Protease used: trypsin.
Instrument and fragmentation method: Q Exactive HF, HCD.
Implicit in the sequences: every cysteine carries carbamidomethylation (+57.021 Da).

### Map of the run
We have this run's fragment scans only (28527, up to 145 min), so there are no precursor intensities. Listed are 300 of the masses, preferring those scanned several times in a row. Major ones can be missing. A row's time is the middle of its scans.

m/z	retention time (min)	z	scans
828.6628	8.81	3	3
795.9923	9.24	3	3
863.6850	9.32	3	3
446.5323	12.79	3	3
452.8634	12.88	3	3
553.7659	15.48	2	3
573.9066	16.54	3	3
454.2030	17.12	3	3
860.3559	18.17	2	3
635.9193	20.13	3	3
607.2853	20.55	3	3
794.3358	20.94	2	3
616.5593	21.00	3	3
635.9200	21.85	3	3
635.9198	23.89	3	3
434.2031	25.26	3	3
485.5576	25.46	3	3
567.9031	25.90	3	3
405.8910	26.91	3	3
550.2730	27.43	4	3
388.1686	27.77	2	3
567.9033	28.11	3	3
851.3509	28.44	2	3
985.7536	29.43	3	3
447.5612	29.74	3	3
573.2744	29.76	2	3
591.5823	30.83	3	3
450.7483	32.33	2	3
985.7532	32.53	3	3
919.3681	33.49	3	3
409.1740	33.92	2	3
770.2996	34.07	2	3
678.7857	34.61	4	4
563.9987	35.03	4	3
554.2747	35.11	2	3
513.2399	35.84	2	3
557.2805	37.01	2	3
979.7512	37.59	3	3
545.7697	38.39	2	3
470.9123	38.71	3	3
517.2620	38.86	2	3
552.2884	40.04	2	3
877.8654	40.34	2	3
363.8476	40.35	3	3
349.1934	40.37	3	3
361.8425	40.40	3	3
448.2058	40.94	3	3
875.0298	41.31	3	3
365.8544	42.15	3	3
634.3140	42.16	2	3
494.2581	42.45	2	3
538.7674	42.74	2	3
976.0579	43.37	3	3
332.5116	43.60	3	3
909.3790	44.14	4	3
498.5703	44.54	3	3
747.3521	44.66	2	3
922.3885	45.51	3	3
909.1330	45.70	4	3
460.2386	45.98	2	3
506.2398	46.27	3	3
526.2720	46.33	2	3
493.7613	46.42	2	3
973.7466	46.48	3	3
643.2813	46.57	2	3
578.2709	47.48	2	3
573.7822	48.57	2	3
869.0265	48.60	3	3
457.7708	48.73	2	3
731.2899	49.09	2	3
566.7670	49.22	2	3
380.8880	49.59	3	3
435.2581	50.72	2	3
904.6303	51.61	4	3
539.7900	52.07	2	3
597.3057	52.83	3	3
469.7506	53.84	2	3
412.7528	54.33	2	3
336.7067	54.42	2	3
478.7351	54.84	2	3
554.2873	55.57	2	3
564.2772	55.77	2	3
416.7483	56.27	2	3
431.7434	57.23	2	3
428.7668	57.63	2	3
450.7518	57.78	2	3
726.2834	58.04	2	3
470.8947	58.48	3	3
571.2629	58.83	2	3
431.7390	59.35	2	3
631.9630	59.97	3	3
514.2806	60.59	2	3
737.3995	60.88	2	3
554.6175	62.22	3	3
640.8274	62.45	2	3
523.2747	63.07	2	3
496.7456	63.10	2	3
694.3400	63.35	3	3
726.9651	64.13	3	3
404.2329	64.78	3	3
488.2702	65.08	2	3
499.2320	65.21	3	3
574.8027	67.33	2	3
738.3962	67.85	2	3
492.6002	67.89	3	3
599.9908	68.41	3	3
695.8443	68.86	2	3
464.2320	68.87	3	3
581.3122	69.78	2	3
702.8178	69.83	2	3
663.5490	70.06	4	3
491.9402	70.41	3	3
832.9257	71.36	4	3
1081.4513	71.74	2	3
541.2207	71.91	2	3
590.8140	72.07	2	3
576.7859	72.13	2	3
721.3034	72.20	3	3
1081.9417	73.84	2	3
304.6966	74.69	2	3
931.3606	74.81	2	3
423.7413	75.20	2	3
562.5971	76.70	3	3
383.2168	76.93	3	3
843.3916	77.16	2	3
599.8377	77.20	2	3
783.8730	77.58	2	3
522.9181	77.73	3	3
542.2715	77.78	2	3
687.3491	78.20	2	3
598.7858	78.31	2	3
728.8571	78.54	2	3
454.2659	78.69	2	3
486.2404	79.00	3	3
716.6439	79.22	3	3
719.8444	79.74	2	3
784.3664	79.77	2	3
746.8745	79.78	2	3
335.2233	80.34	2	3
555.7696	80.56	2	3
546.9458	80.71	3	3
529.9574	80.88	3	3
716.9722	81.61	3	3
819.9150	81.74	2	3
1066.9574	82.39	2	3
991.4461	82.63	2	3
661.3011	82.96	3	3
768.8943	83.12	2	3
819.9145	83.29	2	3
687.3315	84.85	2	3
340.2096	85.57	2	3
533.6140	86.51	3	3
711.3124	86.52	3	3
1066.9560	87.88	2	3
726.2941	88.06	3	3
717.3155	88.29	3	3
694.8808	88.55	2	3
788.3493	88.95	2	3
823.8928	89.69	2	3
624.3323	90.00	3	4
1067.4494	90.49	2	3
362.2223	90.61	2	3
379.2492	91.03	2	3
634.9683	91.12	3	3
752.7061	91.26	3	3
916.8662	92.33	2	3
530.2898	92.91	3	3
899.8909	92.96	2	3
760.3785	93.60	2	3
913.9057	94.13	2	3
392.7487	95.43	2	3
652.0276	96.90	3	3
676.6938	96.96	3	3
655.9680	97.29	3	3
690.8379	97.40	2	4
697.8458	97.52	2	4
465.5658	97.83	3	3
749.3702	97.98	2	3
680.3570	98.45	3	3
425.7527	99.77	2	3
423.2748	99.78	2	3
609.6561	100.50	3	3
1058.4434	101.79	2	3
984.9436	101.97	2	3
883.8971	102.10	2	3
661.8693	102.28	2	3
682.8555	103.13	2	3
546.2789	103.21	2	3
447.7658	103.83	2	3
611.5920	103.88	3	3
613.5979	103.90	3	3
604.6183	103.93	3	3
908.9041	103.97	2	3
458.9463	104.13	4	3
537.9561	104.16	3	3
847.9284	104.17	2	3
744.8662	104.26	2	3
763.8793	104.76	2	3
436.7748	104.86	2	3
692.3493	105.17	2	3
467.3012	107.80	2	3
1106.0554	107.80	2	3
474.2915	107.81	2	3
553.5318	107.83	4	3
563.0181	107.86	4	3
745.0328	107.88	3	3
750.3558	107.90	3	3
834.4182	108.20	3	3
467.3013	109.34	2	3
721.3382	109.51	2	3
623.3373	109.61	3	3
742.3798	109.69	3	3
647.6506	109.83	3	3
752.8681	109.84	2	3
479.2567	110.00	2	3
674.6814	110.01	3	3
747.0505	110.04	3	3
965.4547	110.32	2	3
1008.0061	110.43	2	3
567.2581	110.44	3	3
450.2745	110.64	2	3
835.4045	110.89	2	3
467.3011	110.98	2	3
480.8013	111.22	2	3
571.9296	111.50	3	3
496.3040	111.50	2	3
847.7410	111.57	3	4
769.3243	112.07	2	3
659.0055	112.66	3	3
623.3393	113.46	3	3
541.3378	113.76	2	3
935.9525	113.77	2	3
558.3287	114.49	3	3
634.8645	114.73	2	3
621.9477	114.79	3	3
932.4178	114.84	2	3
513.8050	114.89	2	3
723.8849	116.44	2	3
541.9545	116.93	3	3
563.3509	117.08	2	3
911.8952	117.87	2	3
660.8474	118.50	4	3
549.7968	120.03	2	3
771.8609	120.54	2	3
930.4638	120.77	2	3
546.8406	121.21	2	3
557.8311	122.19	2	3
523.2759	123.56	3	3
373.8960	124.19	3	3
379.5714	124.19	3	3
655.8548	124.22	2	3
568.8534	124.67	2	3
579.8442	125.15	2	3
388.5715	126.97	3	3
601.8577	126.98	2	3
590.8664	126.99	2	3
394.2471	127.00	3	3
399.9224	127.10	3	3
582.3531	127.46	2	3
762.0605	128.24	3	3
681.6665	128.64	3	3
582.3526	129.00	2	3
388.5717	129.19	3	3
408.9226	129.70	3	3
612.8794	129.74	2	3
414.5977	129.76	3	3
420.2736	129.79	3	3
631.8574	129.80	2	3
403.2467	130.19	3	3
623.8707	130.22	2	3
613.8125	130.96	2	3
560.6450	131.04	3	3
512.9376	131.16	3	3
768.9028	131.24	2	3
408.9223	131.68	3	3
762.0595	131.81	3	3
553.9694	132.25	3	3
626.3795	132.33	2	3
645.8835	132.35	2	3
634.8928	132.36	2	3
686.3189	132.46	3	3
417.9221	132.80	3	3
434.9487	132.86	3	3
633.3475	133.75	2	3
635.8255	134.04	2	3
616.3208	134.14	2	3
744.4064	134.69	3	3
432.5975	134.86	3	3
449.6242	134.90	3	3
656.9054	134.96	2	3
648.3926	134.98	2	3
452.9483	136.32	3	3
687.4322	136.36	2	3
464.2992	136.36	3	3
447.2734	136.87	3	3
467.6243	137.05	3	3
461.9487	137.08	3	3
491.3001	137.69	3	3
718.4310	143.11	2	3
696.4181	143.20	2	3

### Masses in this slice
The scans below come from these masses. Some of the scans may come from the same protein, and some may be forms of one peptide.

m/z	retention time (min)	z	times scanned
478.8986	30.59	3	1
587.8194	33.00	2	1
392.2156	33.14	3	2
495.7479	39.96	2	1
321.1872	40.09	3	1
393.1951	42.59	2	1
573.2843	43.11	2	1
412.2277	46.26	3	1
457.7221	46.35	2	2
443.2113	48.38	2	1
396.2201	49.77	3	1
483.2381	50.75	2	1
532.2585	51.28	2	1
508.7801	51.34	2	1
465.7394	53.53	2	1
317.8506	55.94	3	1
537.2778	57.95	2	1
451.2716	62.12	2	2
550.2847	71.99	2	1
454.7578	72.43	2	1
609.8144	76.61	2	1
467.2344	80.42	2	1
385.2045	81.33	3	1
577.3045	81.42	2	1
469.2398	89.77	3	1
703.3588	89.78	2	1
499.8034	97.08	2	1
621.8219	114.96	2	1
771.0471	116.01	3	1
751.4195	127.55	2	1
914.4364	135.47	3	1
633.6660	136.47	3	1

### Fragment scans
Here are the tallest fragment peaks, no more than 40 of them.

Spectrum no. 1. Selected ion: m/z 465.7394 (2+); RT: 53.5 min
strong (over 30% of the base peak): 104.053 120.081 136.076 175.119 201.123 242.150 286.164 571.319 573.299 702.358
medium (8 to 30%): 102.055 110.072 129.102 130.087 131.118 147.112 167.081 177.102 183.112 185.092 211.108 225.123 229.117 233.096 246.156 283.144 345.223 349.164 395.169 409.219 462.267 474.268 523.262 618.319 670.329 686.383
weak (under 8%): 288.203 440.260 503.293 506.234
Peak identities: 102.06 is a1, 104.05 is Imm-M, 175.12 is y1, 201.12 is a2, 211.11 is b2-H2O, 229.12 is b2, 286.16 is y5²⁺, 288.20 is y2, 345.22 is y3, 474.27 is y4, 571.32 is y5, 702.36 is y6
Ranking:
- EVMPEGLR	very strong, 99%

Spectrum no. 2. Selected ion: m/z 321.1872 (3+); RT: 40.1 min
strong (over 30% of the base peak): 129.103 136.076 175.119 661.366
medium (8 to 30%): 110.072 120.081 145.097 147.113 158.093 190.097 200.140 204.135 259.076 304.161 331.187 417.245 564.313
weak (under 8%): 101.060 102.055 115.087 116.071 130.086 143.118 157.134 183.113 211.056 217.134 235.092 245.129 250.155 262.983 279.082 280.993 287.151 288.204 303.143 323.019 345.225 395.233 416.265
Peak identities: 102.06 is Imm-E, 120.08 is Imm-F, 145.10 is a2, 158.09 is y1-NH3, 175.12 is y1, 200.14 is AK internal, 217.13 is PF-CO internal, 245.13 is PF internal, 304.16 is y2, 331.19 is y5²⁺, 395.23 is y6²⁺, 417.25 is y3, 564.31 is y4, 661.37 is y5
Ranking:
- TAKPFLER	very strong, 99%

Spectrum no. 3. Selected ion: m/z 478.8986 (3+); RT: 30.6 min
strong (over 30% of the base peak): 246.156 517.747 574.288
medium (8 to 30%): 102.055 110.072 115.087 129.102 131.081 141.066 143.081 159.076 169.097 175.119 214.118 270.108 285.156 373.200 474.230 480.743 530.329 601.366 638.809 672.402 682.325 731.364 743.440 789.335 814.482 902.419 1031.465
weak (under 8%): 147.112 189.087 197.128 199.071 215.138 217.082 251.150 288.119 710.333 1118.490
Peak identities: 102.06 is Imm-E, 131.08 is a2, 141.07 is b2-H2O, 159.08 is b2, 175.12 is y1, 189.09 is SE-CO internal, 199.07 is SE-H2O internal, 217.08 is SE internal, 246.16 is y2, 270.11 is b3-H2O, 288.12 is b3, 373.20 is y6²⁺, 474.23 is y8²⁺, 517.75 is y9²⁺, 574.29 is y10²⁺, 638.81 is y11²⁺, 682.33 is y12²⁺
Ranking:
- ASEISSDRVEDAR	very strong, 99%

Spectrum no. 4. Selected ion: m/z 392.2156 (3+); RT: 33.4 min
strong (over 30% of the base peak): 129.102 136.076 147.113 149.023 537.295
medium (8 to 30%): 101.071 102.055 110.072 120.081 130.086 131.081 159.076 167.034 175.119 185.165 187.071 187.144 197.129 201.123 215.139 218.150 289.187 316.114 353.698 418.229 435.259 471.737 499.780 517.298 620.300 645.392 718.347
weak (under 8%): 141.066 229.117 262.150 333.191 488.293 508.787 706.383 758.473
Peak identities: 102.06 is Imm-E, 129.10 is y1-H2O, 130.09 is y1-NH3, 131.08 is a2, 141.07 is b2-H2O, 147.11 is y1, 159.08 is b2, 201.12 is y2-NH3, 218.15 is y2, 289.19 is y3, 316.11 is GEE internal, 418.23 is y4, 435.26 is y8-H2O²⁺, 499.78 is y9-H2O²⁺, 508.79 is y9²⁺, 517.30 is y5, 537.30 is y10²⁺, 645.39 is y6, 758.47 is y7
Ranking:
- TGEEIKVEAAK	very strong, 99%

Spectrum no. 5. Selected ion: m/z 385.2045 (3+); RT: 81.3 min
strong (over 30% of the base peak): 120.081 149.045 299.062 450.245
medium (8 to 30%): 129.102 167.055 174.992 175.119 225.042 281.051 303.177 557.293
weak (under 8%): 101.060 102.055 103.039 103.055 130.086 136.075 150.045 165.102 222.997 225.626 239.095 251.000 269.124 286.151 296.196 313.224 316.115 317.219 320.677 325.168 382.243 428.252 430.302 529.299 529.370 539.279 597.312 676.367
Peak identities: 102.06 is Imm-E, 120.08 is Imm-F, 175.12 is y1, 225.63 is y3²⁺, 286.15 is y2-NH3, 296.20 is b3-NH3, 303.18 is y2, 313.22 is b3, 316.12 is ADE internal, 428.25 is b4, 450.25 is y3, 529.30 is a5, 539.28 is b5-H2O, 557.29 is b5, 597.31 is y4
Ranking:
- KLADEFFQR	very strong, 99%

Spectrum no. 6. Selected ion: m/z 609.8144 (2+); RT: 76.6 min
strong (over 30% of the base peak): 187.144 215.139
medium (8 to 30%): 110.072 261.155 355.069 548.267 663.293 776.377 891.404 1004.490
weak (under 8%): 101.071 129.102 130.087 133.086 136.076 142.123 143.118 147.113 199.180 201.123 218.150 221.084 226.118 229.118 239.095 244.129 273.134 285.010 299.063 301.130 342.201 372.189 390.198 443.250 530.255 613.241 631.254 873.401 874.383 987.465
Peak identities: 129.10 is y1-H2O, 130.09 is y1-NH3, 147.11 is y1, 187.14 is a2, 201.12 is ID-CO internal, 215.14 is b2, 229.12 is ID internal, 244.13 is y2-NH3, 261.16 is y2, 342.20 is LID internal, 372.19 is y3-H2O, 390.20 is y3, 443.25 is b4, 530.26 is y5-H2O, 548.27 is y5, 663.29 is y6, 776.38 is y7, 873.40 is y8-H2O, 874.38 is y8-NH3, 891.40 is y8, 987.47 is y9-NH3, 1004.49 is y9
Ranking:
- TLIDLDGTENK	very strong, 99%

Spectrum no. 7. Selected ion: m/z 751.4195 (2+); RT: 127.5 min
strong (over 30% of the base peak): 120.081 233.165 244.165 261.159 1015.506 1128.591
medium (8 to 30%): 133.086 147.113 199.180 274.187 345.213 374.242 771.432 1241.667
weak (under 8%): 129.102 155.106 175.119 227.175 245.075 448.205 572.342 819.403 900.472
Peak identities: 120.08 is Imm-F, 129.10 is y1-H2O, 147.11 is y1, 199.18 is LI-CO internal, 227.18 is LI internal, 233.17 is a2, 244.17 is y2, 245.08 is DE internal, 261.16 is b2, 345.21 is y3, 374.24 is b3, 572.34 is y5, 771.43 is y7, 900.47 is y8, 1015.51 is y9, 1128.59 is y10, 1241.67 is y11
Ranking:
- FLIIDEAQNLTPK	very strong, 99%

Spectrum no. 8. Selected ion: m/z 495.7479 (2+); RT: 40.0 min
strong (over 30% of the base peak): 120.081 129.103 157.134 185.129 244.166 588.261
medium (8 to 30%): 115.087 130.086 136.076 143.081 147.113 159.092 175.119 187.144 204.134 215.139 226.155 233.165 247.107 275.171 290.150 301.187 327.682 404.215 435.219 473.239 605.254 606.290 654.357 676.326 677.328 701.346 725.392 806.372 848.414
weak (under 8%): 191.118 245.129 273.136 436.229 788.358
Peak identities: 129.10 is y1-H2O, 130.09 is y1-NH3, 147.11 is y1, 157.13 is a2, 185.13 is b2, 204.13 is y2, 275.17 is y3, 404.22 is y4, 606.29 is y6, 677.33 is y7, 788.36 is y8-H2O, 806.37 is y8
Ranking:
- ALEAAMEAGK	very strong, 99%

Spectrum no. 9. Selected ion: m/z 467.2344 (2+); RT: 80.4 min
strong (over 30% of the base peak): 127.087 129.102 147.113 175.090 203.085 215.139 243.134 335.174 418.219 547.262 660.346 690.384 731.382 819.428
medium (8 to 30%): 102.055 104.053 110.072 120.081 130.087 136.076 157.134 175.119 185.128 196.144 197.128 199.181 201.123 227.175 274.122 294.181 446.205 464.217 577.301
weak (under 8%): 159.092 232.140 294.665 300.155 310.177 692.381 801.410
Peak identities: 102.06 is Imm-E, 104.05 is Imm-M, 159.09 is Imm-W, 175.09 is a2, 175.12 is y1, 203.09 is b2, 232.14 is y2, 274.12 is b3, 418.22 is y3, 547.26 is y4, 660.35 is y5, 731.38 is y6
Ranking:
- AMALEWGR	very strong, 99%

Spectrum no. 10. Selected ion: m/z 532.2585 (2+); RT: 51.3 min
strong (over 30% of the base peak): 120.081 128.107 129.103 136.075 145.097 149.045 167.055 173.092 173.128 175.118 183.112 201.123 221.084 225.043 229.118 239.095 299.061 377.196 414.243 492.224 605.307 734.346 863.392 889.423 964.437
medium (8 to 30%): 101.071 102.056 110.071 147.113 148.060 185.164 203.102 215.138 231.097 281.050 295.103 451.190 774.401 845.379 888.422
Peak identities: 102.06 is Imm-E, 173.13 is a2, 175.12 is y1, 183.11 is b2-H2O, 201.12 is b2, 377.20 is y3, 492.22 is y4, 605.31 is y5, 734.35 is y6, 845.38 is y7-H2O, 863.39 is y7, 964.44 is y8
Ranking:
- VTEELDAMR	very strong, 99%

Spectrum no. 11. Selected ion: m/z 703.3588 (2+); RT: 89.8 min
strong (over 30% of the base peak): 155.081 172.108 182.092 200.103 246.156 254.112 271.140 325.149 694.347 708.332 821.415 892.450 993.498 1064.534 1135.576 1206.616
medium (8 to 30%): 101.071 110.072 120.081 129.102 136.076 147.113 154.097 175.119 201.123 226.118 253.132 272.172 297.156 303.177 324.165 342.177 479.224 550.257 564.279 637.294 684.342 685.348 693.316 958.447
Peak identities: 101.07 is a1, 120.08 is Imm-F, 172.11 is a2, 175.12 is y1, 182.09 is b2-H2O, 200.10 is b2, 246.16 is y2, 253.13 is b3-H2O, 254.11 is b3-NH3, 271.14 is b3, 324.17 is b4-H2O, 325.15 is b4-NH3, 342.18 is b4, 637.29 is y5, 694.35 is p-H2O²⁺, 708.33 is y6, 821.42 is y7, 892.45 is y8, 1064.53 is y10, 1135.58 is y11, 1206.62 is y12
Ranking:
- QAAATAALAEFDAR	strong, 90%
- QAAAATALAEFDAR	very weak, 5%

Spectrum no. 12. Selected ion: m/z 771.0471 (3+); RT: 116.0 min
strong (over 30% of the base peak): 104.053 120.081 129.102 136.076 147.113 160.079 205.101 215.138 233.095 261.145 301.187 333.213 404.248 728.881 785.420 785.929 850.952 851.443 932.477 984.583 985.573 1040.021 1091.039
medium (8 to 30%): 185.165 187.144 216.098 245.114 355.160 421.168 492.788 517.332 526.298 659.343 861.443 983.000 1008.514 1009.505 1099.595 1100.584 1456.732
Peak identities: 104.05 is Imm-M, 129.10 is y1-H2O, 136.08 is Imm-Y, 147.11 is y1, 205.10 is a2, 216.10 is TN internal, 233.10 is b2, 333.21 is y3, 355.16 is PQE internal, 404.25 is y4, 492.79 is y9²⁺, 517.33 is y5, 728.88 is y14²⁺, 785.42 is y15²⁺, 850.95 is y16²⁺, 932.48 is y17²⁺, 983.00 is y18²⁺, 1040.02 is y19²⁺, 1099.60 is y10
Ranking:
- MTNTYMLGGDKDPQEIIASVK	very strong, 99%

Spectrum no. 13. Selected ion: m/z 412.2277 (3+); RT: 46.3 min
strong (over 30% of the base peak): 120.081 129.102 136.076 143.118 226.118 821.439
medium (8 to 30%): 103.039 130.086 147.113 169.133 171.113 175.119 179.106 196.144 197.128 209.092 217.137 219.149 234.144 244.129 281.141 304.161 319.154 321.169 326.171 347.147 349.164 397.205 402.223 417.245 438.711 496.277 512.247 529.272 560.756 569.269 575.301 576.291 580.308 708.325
Peak identities: 129.10 is y1-H2O, 130.09 is y1-NH3, 136.08 is Imm-Y, 143.12 is a2, 147.11 is y1, 171.11 is b2, 234.14 is y2, 326.17 is PDI internal, 397.21 is y3, 496.28 is y4, 821.44 is y7
Ranking:
- AVDKPDIVYSK	very strong, 99%

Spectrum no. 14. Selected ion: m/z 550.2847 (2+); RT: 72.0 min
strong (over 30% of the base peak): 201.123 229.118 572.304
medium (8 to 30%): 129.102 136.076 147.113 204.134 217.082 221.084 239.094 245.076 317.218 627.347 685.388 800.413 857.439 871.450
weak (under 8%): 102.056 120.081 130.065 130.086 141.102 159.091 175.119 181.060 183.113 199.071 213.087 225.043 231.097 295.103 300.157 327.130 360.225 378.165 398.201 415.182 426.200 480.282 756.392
Peak identities: 129.10 is y1-H2O, 130.09 is y1-NH3, 147.11 is y1, 201.12 is a2, 213.09 is PD internal, 229.12 is b2, 300.16 is b3, 327.13 is PDN internal, 360.23 is y3, 415.18 is b4, 426.20 is PDNV internal, 572.30 is y5, 685.39 is y6, 800.41 is y7, 871.45 is y8
Ranking:
- DLADIPDNVK	very strong, 99%
Another precursor seems to contribute: DETEFYLGK, 2+, precursor 551.26. Ions: 204.13 is y2, 245.08 is b2, 317.22 is y3, 480.28 is y4, 627.35 is y5, 756.39 is y6, 857.44 is y7

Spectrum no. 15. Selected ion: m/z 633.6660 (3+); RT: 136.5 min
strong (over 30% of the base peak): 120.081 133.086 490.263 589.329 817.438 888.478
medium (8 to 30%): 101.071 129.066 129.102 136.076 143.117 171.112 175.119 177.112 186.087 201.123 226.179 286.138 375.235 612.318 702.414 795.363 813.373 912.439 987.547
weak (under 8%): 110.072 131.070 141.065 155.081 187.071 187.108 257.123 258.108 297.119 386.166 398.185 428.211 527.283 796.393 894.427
Peak identities: 101.07 is a2, 129.07 is b2, 143.12 is AV-CO internal, 171.11 is AV internal, 175.12 is y1, 186.09 is b3, 187.07 is AD internal, 201.12 is VT internal, 257.12 is b4, 258.11 is GAE internal, 286.14 is VAD internal, 375.24 is y3, 386.17 is b5, 428.21 is PTASA internal, 490.26 is y4, 527.28 is PTASAV internal, 589.33 is y5, 702.41 is y6, 795.36 is b10-H2O, 813.37 is b10, 817.44 is y7, 888.48 is y8, 894.43 is b11-H2O, 912.44 is b11, 987.55 is y9
Ranking:
- GAGAEPTASAVVADLVDVTR	very strong, 99%

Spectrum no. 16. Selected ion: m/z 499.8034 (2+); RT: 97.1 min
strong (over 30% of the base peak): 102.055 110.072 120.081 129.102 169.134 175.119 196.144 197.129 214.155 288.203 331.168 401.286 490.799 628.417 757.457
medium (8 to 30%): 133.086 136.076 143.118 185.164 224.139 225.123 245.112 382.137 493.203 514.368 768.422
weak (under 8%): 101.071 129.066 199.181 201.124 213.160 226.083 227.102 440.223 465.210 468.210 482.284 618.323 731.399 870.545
Peak identities: 101.07 is a1, 102.06 is Imm-E, 175.12 is y1, 214.16 is a2, 224.14 is b2-H2O, 225.12 is b2-NH3, 288.20 is y2, 401.29 is y3, 468.21 is b4-NH3, 490.80 is p-H2O²⁺, 514.37 is y4, 628.42 is y5, 757.46 is y6, 870.55 is y7
Ranking:
- QLENLLLR	very strong, 99%

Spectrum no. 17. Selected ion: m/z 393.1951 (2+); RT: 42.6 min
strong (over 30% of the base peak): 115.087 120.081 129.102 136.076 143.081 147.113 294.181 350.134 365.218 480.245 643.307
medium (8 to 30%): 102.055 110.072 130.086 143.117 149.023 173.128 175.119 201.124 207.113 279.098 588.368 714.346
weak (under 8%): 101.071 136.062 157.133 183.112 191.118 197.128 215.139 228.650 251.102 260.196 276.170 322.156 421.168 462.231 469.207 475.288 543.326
Peak identities: 115.09 is a2, 120.08 is Imm-F, 129.10 is y1-H2O, 130.09 is y1-NH3, 136.08 is Imm-Y, 143.08 is b2, 147.11 is y1, 251.10 is YD-CO internal, 276.17 is y2-H2O, 279.10 is YD internal, 294.18 is y2, 322.16 is y5²⁺, 350.13 is AYD internal, 365.22 is y3, 421.17 is b4, 462.23 is y4-H2O, 480.25 is y4, 643.31 is y5, 714.35 is y6
Ranking:
- AAYDAFK	very strong, 99%

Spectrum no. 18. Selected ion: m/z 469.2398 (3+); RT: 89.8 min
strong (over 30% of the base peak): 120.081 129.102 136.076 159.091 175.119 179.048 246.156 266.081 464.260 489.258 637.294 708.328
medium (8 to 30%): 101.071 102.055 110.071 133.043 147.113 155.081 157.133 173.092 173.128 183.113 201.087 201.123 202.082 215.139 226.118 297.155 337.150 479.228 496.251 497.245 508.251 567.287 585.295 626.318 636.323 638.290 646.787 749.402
The same neutral mass as scan 11, at another charge and at about the same time. Shared peaks include scan 11's y1, y2, y5 and y6.
Peak identities: 101.07 is a1, 102.06 is Imm-E, 120.08 is Imm-F, 155.08 is AT-H2O internal, 173.09 is AT internal, 175.12 is y1, 201.09 is AE internal, 246.16 is y2, 496.25 is b6-H2O, 508.25 is y4, 567.29 is b7-H2O, 585.30 is b7, 637.29 is y5, 708.33 is y6
Ranking:
- QAAATAALAEFDAR	strong, 90%

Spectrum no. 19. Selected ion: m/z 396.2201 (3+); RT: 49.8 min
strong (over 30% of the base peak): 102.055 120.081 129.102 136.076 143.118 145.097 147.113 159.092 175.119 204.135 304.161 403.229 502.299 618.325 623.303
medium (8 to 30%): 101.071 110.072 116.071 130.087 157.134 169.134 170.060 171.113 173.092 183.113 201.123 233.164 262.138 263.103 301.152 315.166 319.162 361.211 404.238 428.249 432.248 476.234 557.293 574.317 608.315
Peak identities: 101.07 is Imm-Q, 102.06 is Imm-E, 175.12 is y1, 183.11 is b2-NH3, 304.16 is y2, 315.17 is b3, 403.23 is y3, 428.25 is b4, 502.30 is y4, 557.29 is b5
Ranking:
- KADIEQVVER	very strong, 99%

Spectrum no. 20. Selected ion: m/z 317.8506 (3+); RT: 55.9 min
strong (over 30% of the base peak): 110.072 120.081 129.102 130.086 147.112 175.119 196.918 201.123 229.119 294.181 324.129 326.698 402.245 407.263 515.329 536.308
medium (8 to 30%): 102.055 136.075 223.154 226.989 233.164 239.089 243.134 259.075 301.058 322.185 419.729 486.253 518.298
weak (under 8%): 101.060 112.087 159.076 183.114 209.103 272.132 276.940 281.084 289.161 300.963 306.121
Peak identities: 110.07 is Imm-H, 112.09 is Imm-R-NH3, 175.12 is y1, 201.12 is a2, 229.12 is b2, 272.13 is y2-NH3, 289.16 is y2, 322.19 is AHL internal, 324.13 is DAH internal, 326.70 is y5²⁺, 402.25 is y3, 419.73 is y7²⁺, 515.33 is y4
Ranking:
- IDAHLLNR	very strong, 99%

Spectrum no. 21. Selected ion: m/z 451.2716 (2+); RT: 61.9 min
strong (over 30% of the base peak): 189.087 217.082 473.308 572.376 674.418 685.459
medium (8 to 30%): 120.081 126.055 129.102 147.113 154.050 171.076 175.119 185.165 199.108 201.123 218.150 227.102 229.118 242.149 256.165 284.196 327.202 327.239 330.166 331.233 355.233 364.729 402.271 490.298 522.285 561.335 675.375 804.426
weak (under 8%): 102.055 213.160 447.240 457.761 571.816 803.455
Peak identities: 102.06 is Imm-E, 129.10 is y1-H2O, 147.11 is y1, 185.17 is LV-CO internal, 189.09 is a2, 201.12 is y2-NH3, 213.16 is LV internal, 217.08 is b2, 218.15 is y2, 242.15 is VAA internal, 256.17 is AAI internal, 284.20 is LVA internal, 327.20 is AAIA internal, 330.17 is b3, 331.23 is y3, 355.23 is LVAA internal, 402.27 is y4, 473.31 is y5, 572.38 is y6, 685.46 is y7
Ranking:
- SELVAAIAK	very strong, 99%

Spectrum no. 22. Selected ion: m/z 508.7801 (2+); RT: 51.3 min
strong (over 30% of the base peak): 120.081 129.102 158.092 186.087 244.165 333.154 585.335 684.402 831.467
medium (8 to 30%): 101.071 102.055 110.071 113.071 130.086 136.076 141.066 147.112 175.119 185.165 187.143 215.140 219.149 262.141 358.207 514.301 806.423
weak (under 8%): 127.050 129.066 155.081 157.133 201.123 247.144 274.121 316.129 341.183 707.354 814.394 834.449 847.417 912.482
Peak identities: 101.07 is AG-CO internal, 120.08 is Imm-F, 129.07 is AG internal, 129.10 is y1-H2O, 130.09 is y1-NH3, 147.11 is y1, 158.09 is a2, 186.09 is b2, 219.15 is FV-CO internal, 244.17 is y2, 247.14 is FV internal, 316.13 is b3-NH3, 333.15 is b3, 341.18 is y3-NH3, 358.21 is y3, 514.30 is y5, 585.34 is y6, 684.40 is y7, 831.47 is y8
Ranking:
- NAFVAGVNPK	very strong, 99%

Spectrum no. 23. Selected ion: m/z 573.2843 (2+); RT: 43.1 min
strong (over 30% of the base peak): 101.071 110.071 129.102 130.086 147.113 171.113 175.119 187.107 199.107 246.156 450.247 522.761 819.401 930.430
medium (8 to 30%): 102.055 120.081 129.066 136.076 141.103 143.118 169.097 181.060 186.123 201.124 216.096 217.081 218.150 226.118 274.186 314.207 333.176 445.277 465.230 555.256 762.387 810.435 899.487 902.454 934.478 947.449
Peak identities: 101.07 is Imm-Q, 129.07 is GA internal, 129.10 is y1-H2O, 130.09 is y1-NH3, 147.11 is y1, 171.11 is a2, 199.11 is b2, 201.12 is y2-NH3, 218.15 is y2, 226.12 is PQ internal, 314.21 is y3-NH3, 445.28 is y4, 465.23 is y9-H2O²⁺, 522.76 is y10²⁺, 762.39 is y7, 819.40 is y8, 930.43 is y9-NH3
Ranking:
- TPQGAMDNLAK	very strong, 99%

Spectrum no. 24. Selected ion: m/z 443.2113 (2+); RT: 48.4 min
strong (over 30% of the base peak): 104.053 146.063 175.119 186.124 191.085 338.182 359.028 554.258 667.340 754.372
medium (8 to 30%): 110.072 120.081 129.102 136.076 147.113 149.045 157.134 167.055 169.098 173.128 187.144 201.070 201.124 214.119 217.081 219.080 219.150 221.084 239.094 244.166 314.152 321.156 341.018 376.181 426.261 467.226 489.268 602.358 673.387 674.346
Peak identities: 104.05 is Imm-M, 136.08 is Imm-Y, 173.13 is SL-CO internal, 175.12 is y1, 191.09 is a2, 201.07 is b2-H2O, 201.12 is SL internal, 217.08 is SE internal, 219.08 is b2, 314.15 is b3-H2O, 321.16 is y2-NH3, 338.18 is y2, 467.23 is y3, 554.26 is y4, 667.34 is y5, 754.37 is y6
Ranking:
- MSLSEYR	very strong, 99%

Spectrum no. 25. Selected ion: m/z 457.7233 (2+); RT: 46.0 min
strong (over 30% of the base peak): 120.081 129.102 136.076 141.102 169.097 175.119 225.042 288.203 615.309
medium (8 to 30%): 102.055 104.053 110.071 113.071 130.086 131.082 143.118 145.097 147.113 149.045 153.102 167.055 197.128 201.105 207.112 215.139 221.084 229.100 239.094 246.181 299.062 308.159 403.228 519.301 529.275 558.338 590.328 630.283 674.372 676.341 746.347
Peak identities: 104.05 is Imm-M, 141.10 is a2, 169.10 is b2, 175.12 is y1, 288.20 is y2, 308.16 is y5²⁺, 403.23 is y3, 615.31 is y5, 746.35 is y6
Ranking:
- APMPDDLR	very strong, 99%

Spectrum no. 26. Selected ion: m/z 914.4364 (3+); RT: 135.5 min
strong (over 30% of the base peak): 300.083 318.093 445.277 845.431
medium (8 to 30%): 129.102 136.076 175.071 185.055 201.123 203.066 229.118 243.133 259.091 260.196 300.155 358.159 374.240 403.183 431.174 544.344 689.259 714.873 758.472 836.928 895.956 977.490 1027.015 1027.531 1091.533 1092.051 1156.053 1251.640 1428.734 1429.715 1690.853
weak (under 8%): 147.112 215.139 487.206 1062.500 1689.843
Peak identities: 129.10 is y1-H2O, 136.08 is Imm-Y, 147.11 is y1, 175.07 is a2, 185.06 is b2-H2O, 201.12 is DI-CO internal, 203.07 is b2, 215.14 is TI internal, 229.12 is DI internal, 243.13 is IE internal, 259.09 is EE internal, 260.20 is y2, 300.08 is b3-H2O, 318.09 is b3, 358.16 is DIE internal, 374.24 is y3, 403.18 is a4, 431.17 is b4, 445.28 is y4, 487.21 is DIEE internal, 544.34 is y5, 689.26 is b6, 758.47 is y7, 836.93 is y15-NH3²⁺, 845.43 is y15²⁺, 895.96 is y16²⁺, 977.49 is y17²⁺, 1027.02 is y18²⁺, 1091.53 is y19²⁺, 1156.05 is y20²⁺, 1429.72 is y13, 1689.84 is y15, 1690.85 is y15+i
Ranking:
- DSDIEEVYTP[Oxidation]FGHADYQTIVANIK	weak, 55%
- none of these	weak, 45%

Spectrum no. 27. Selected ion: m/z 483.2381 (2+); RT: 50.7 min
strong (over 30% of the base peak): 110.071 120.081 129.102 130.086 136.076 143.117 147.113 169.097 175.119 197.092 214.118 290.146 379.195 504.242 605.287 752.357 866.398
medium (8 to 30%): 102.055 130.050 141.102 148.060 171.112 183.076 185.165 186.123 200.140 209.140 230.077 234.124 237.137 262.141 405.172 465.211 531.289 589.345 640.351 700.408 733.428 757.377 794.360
Peak identities: 120.08 is Imm-F, 175.12 is y1, 186.12 is a2, 197.09 is b2-NH3, 214.12 is b2, 290.15 is y2, 405.17 is y3, 504.24 is y4, 605.29 is y5, 752.36 is y6, 866.40 is y7
Ranking:
- VNFTVDDR	very strong, 99%

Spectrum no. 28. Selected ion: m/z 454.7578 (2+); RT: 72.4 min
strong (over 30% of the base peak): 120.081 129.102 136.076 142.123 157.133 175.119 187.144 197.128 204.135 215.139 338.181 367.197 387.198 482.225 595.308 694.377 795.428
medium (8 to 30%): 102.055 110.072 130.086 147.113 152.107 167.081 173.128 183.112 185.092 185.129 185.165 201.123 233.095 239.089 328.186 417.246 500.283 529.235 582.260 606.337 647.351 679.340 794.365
Peak identities: 129.10 is y1-H2O, 130.09 is y1-NH3, 136.08 is Imm-Y, 147.11 is y1, 187.14 is a2, 197.13 is b2-H2O, 204.14 is y2, 215.14 is b2, 328.19 is VLD internal, 367.20 is y3, 482.23 is y4, 595.31 is y5, 694.38 is y6, 795.43 is y7
Ranking:
- LTVLDYGK	very strong, 99%

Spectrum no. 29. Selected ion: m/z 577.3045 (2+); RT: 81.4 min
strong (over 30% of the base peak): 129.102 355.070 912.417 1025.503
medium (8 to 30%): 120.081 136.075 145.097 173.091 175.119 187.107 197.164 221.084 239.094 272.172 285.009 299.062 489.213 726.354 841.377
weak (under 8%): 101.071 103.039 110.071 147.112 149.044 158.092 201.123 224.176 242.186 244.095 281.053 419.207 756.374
Peak identities: 101.07 is Imm-Q, 120.08 is Imm-F, 158.09 is y1-NH3, 175.12 is y1, 224.18 is b2-H2O, 242.19 is b2, 726.35 is y5, 841.38 is y6, 912.42 is y7, 1025.50 is y8
Ranking:
- KLADEFFQR	very strong, 99%

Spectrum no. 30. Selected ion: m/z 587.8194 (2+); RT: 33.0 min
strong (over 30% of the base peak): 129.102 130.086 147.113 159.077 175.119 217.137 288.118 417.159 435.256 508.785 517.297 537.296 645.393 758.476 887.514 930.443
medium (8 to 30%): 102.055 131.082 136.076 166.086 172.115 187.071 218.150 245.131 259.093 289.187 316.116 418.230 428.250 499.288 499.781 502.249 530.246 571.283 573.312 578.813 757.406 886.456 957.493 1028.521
Same neutral mass as scan 4, in a different charge state and at about the same time. The peaks in common include that scan's y2, y3, y4, y5, y6, y7, y9²⁺ and y10²⁺.
Peak identities: 102.06 is Imm-E, 129.10 is y1-H2O, 130.09 is y1-NH3, 131.08 is a2, 147.11 is y1, 159.08 is b2, 187.07 is GE internal, 218.15 is y2, 259.09 is EE internal, 288.12 is b3, 289.19 is y3, 316.12 is GEE internal, 417.16 is b4, 418.23 is y4, 428.25 is KVEA internal, 435.26 is y8-H2O²⁺, 499.29 is y5-H2O, 499.78 is y9-H2O²⁺, 502.25 is a5, 508.79 is y9²⁺, 517.30 is y5, 530.25 is b5, 537.30 is y10²⁺, 578.81 is p-H2O²⁺, 645.39 is y6, 757.41 is b7, 758.48 is y7, 886.46 is b8, 887.51 is y8, 957.49 is b9, 1028.52 is b10
Ranking:
- TGEEIKVEAAK	very strong, 99%

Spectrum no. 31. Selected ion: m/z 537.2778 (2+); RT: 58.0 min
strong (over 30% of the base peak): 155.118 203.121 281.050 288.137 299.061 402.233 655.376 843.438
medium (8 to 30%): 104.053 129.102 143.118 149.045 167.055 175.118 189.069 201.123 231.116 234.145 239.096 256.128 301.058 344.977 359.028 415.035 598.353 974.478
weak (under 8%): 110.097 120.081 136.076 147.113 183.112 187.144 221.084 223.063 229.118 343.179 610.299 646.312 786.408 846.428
Peak identities: 104.05 is Imm-M, 129.10 is y1-H2O, 147.11 is y1, 189.07 is MG internal, 203.12 is a2, 231.12 is b2, 234.15 is y2, 256.13 is PAS internal, 288.14 is b3, 402.23 is y4, 598.35 is y6, 655.38 is y7, 786.41 is y8, 843.44 is y9, 974.48 is y10
Ranking:
- VMGMGPVPASK	very strong, 99%

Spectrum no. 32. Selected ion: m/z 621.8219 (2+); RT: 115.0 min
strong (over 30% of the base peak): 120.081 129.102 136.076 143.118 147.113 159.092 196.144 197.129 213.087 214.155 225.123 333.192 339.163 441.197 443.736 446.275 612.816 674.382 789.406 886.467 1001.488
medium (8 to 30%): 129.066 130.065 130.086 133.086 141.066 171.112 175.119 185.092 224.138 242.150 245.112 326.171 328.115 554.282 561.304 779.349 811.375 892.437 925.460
Peak identities: 129.10 is y1-H2O, 130.09 is y1-NH3, 147.11 is y1, 159.09 is Imm-W, 185.09 is DP-CO internal, 213.09 is DP internal, 214.16 is a2, 224.14 is b2-H2O, 225.12 is b2-NH3, 242.15 is b2, 326.17 is LDP internal, 328.12 is DPD internal, 333.19 is y2, 339.16 is b3-H2O, 441.20 is LDPD internal, 443.74 is y7²⁺, 446.28 is y3, 554.28 is PDLDL internal, 561.30 is y4, 612.82 is p-H2O²⁺, 674.38 is y5, 779.35 is b7-H2O, 789.41 is y6, 886.47 is y7, 892.44 is b8-H2O, 1001.49 is y8
Ranking:
- QLDPDLDLWK	very strong, 99%

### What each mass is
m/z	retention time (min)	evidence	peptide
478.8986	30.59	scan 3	ASEISSDRVEDAR
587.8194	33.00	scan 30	TGEEIKVEAAK
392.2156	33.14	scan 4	TGEEIKVEAAK
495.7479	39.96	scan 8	ALEAAMEAGK
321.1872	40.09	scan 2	TAKPFLER
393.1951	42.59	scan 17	AAYDAFK
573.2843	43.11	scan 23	TPQGAMDNLAK
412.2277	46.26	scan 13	AVDKPDIVYSK
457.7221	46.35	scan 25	APMPDDLR
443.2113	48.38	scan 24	MSLSEYR
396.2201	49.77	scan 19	KADIEQVVER
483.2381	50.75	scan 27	VNFTVDDR
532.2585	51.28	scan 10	VTEELDAMR
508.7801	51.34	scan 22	NAFVAGVNPK
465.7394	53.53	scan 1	EVMPEGLR
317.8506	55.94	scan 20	IDAHLLNR
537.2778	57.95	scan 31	VMGMGPVPASK
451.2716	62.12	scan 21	SELVAAIAK
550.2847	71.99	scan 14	DLADIPDNVK
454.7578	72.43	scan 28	LTVLDYGK
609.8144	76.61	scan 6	TLIDLDGTENK
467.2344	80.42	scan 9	AMALEWGR
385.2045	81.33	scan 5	KLADEFFQR
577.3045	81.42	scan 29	KLADEFFQR
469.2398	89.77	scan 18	QAAATAALAEFDAR
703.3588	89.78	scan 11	QAAATAALAEFDAR
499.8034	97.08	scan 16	QLENLLLR
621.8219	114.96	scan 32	QLDPDLDLWK
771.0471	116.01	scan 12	MTNTYMLGGDKDPQEIIASVK
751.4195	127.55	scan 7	FLIIDEAQNLTPK
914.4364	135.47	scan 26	DSDIEEVYTP[Oxidation]FGHADYQTIVANIK (uncertain)
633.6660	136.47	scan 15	GAGAEPTASAVVADLVDVTR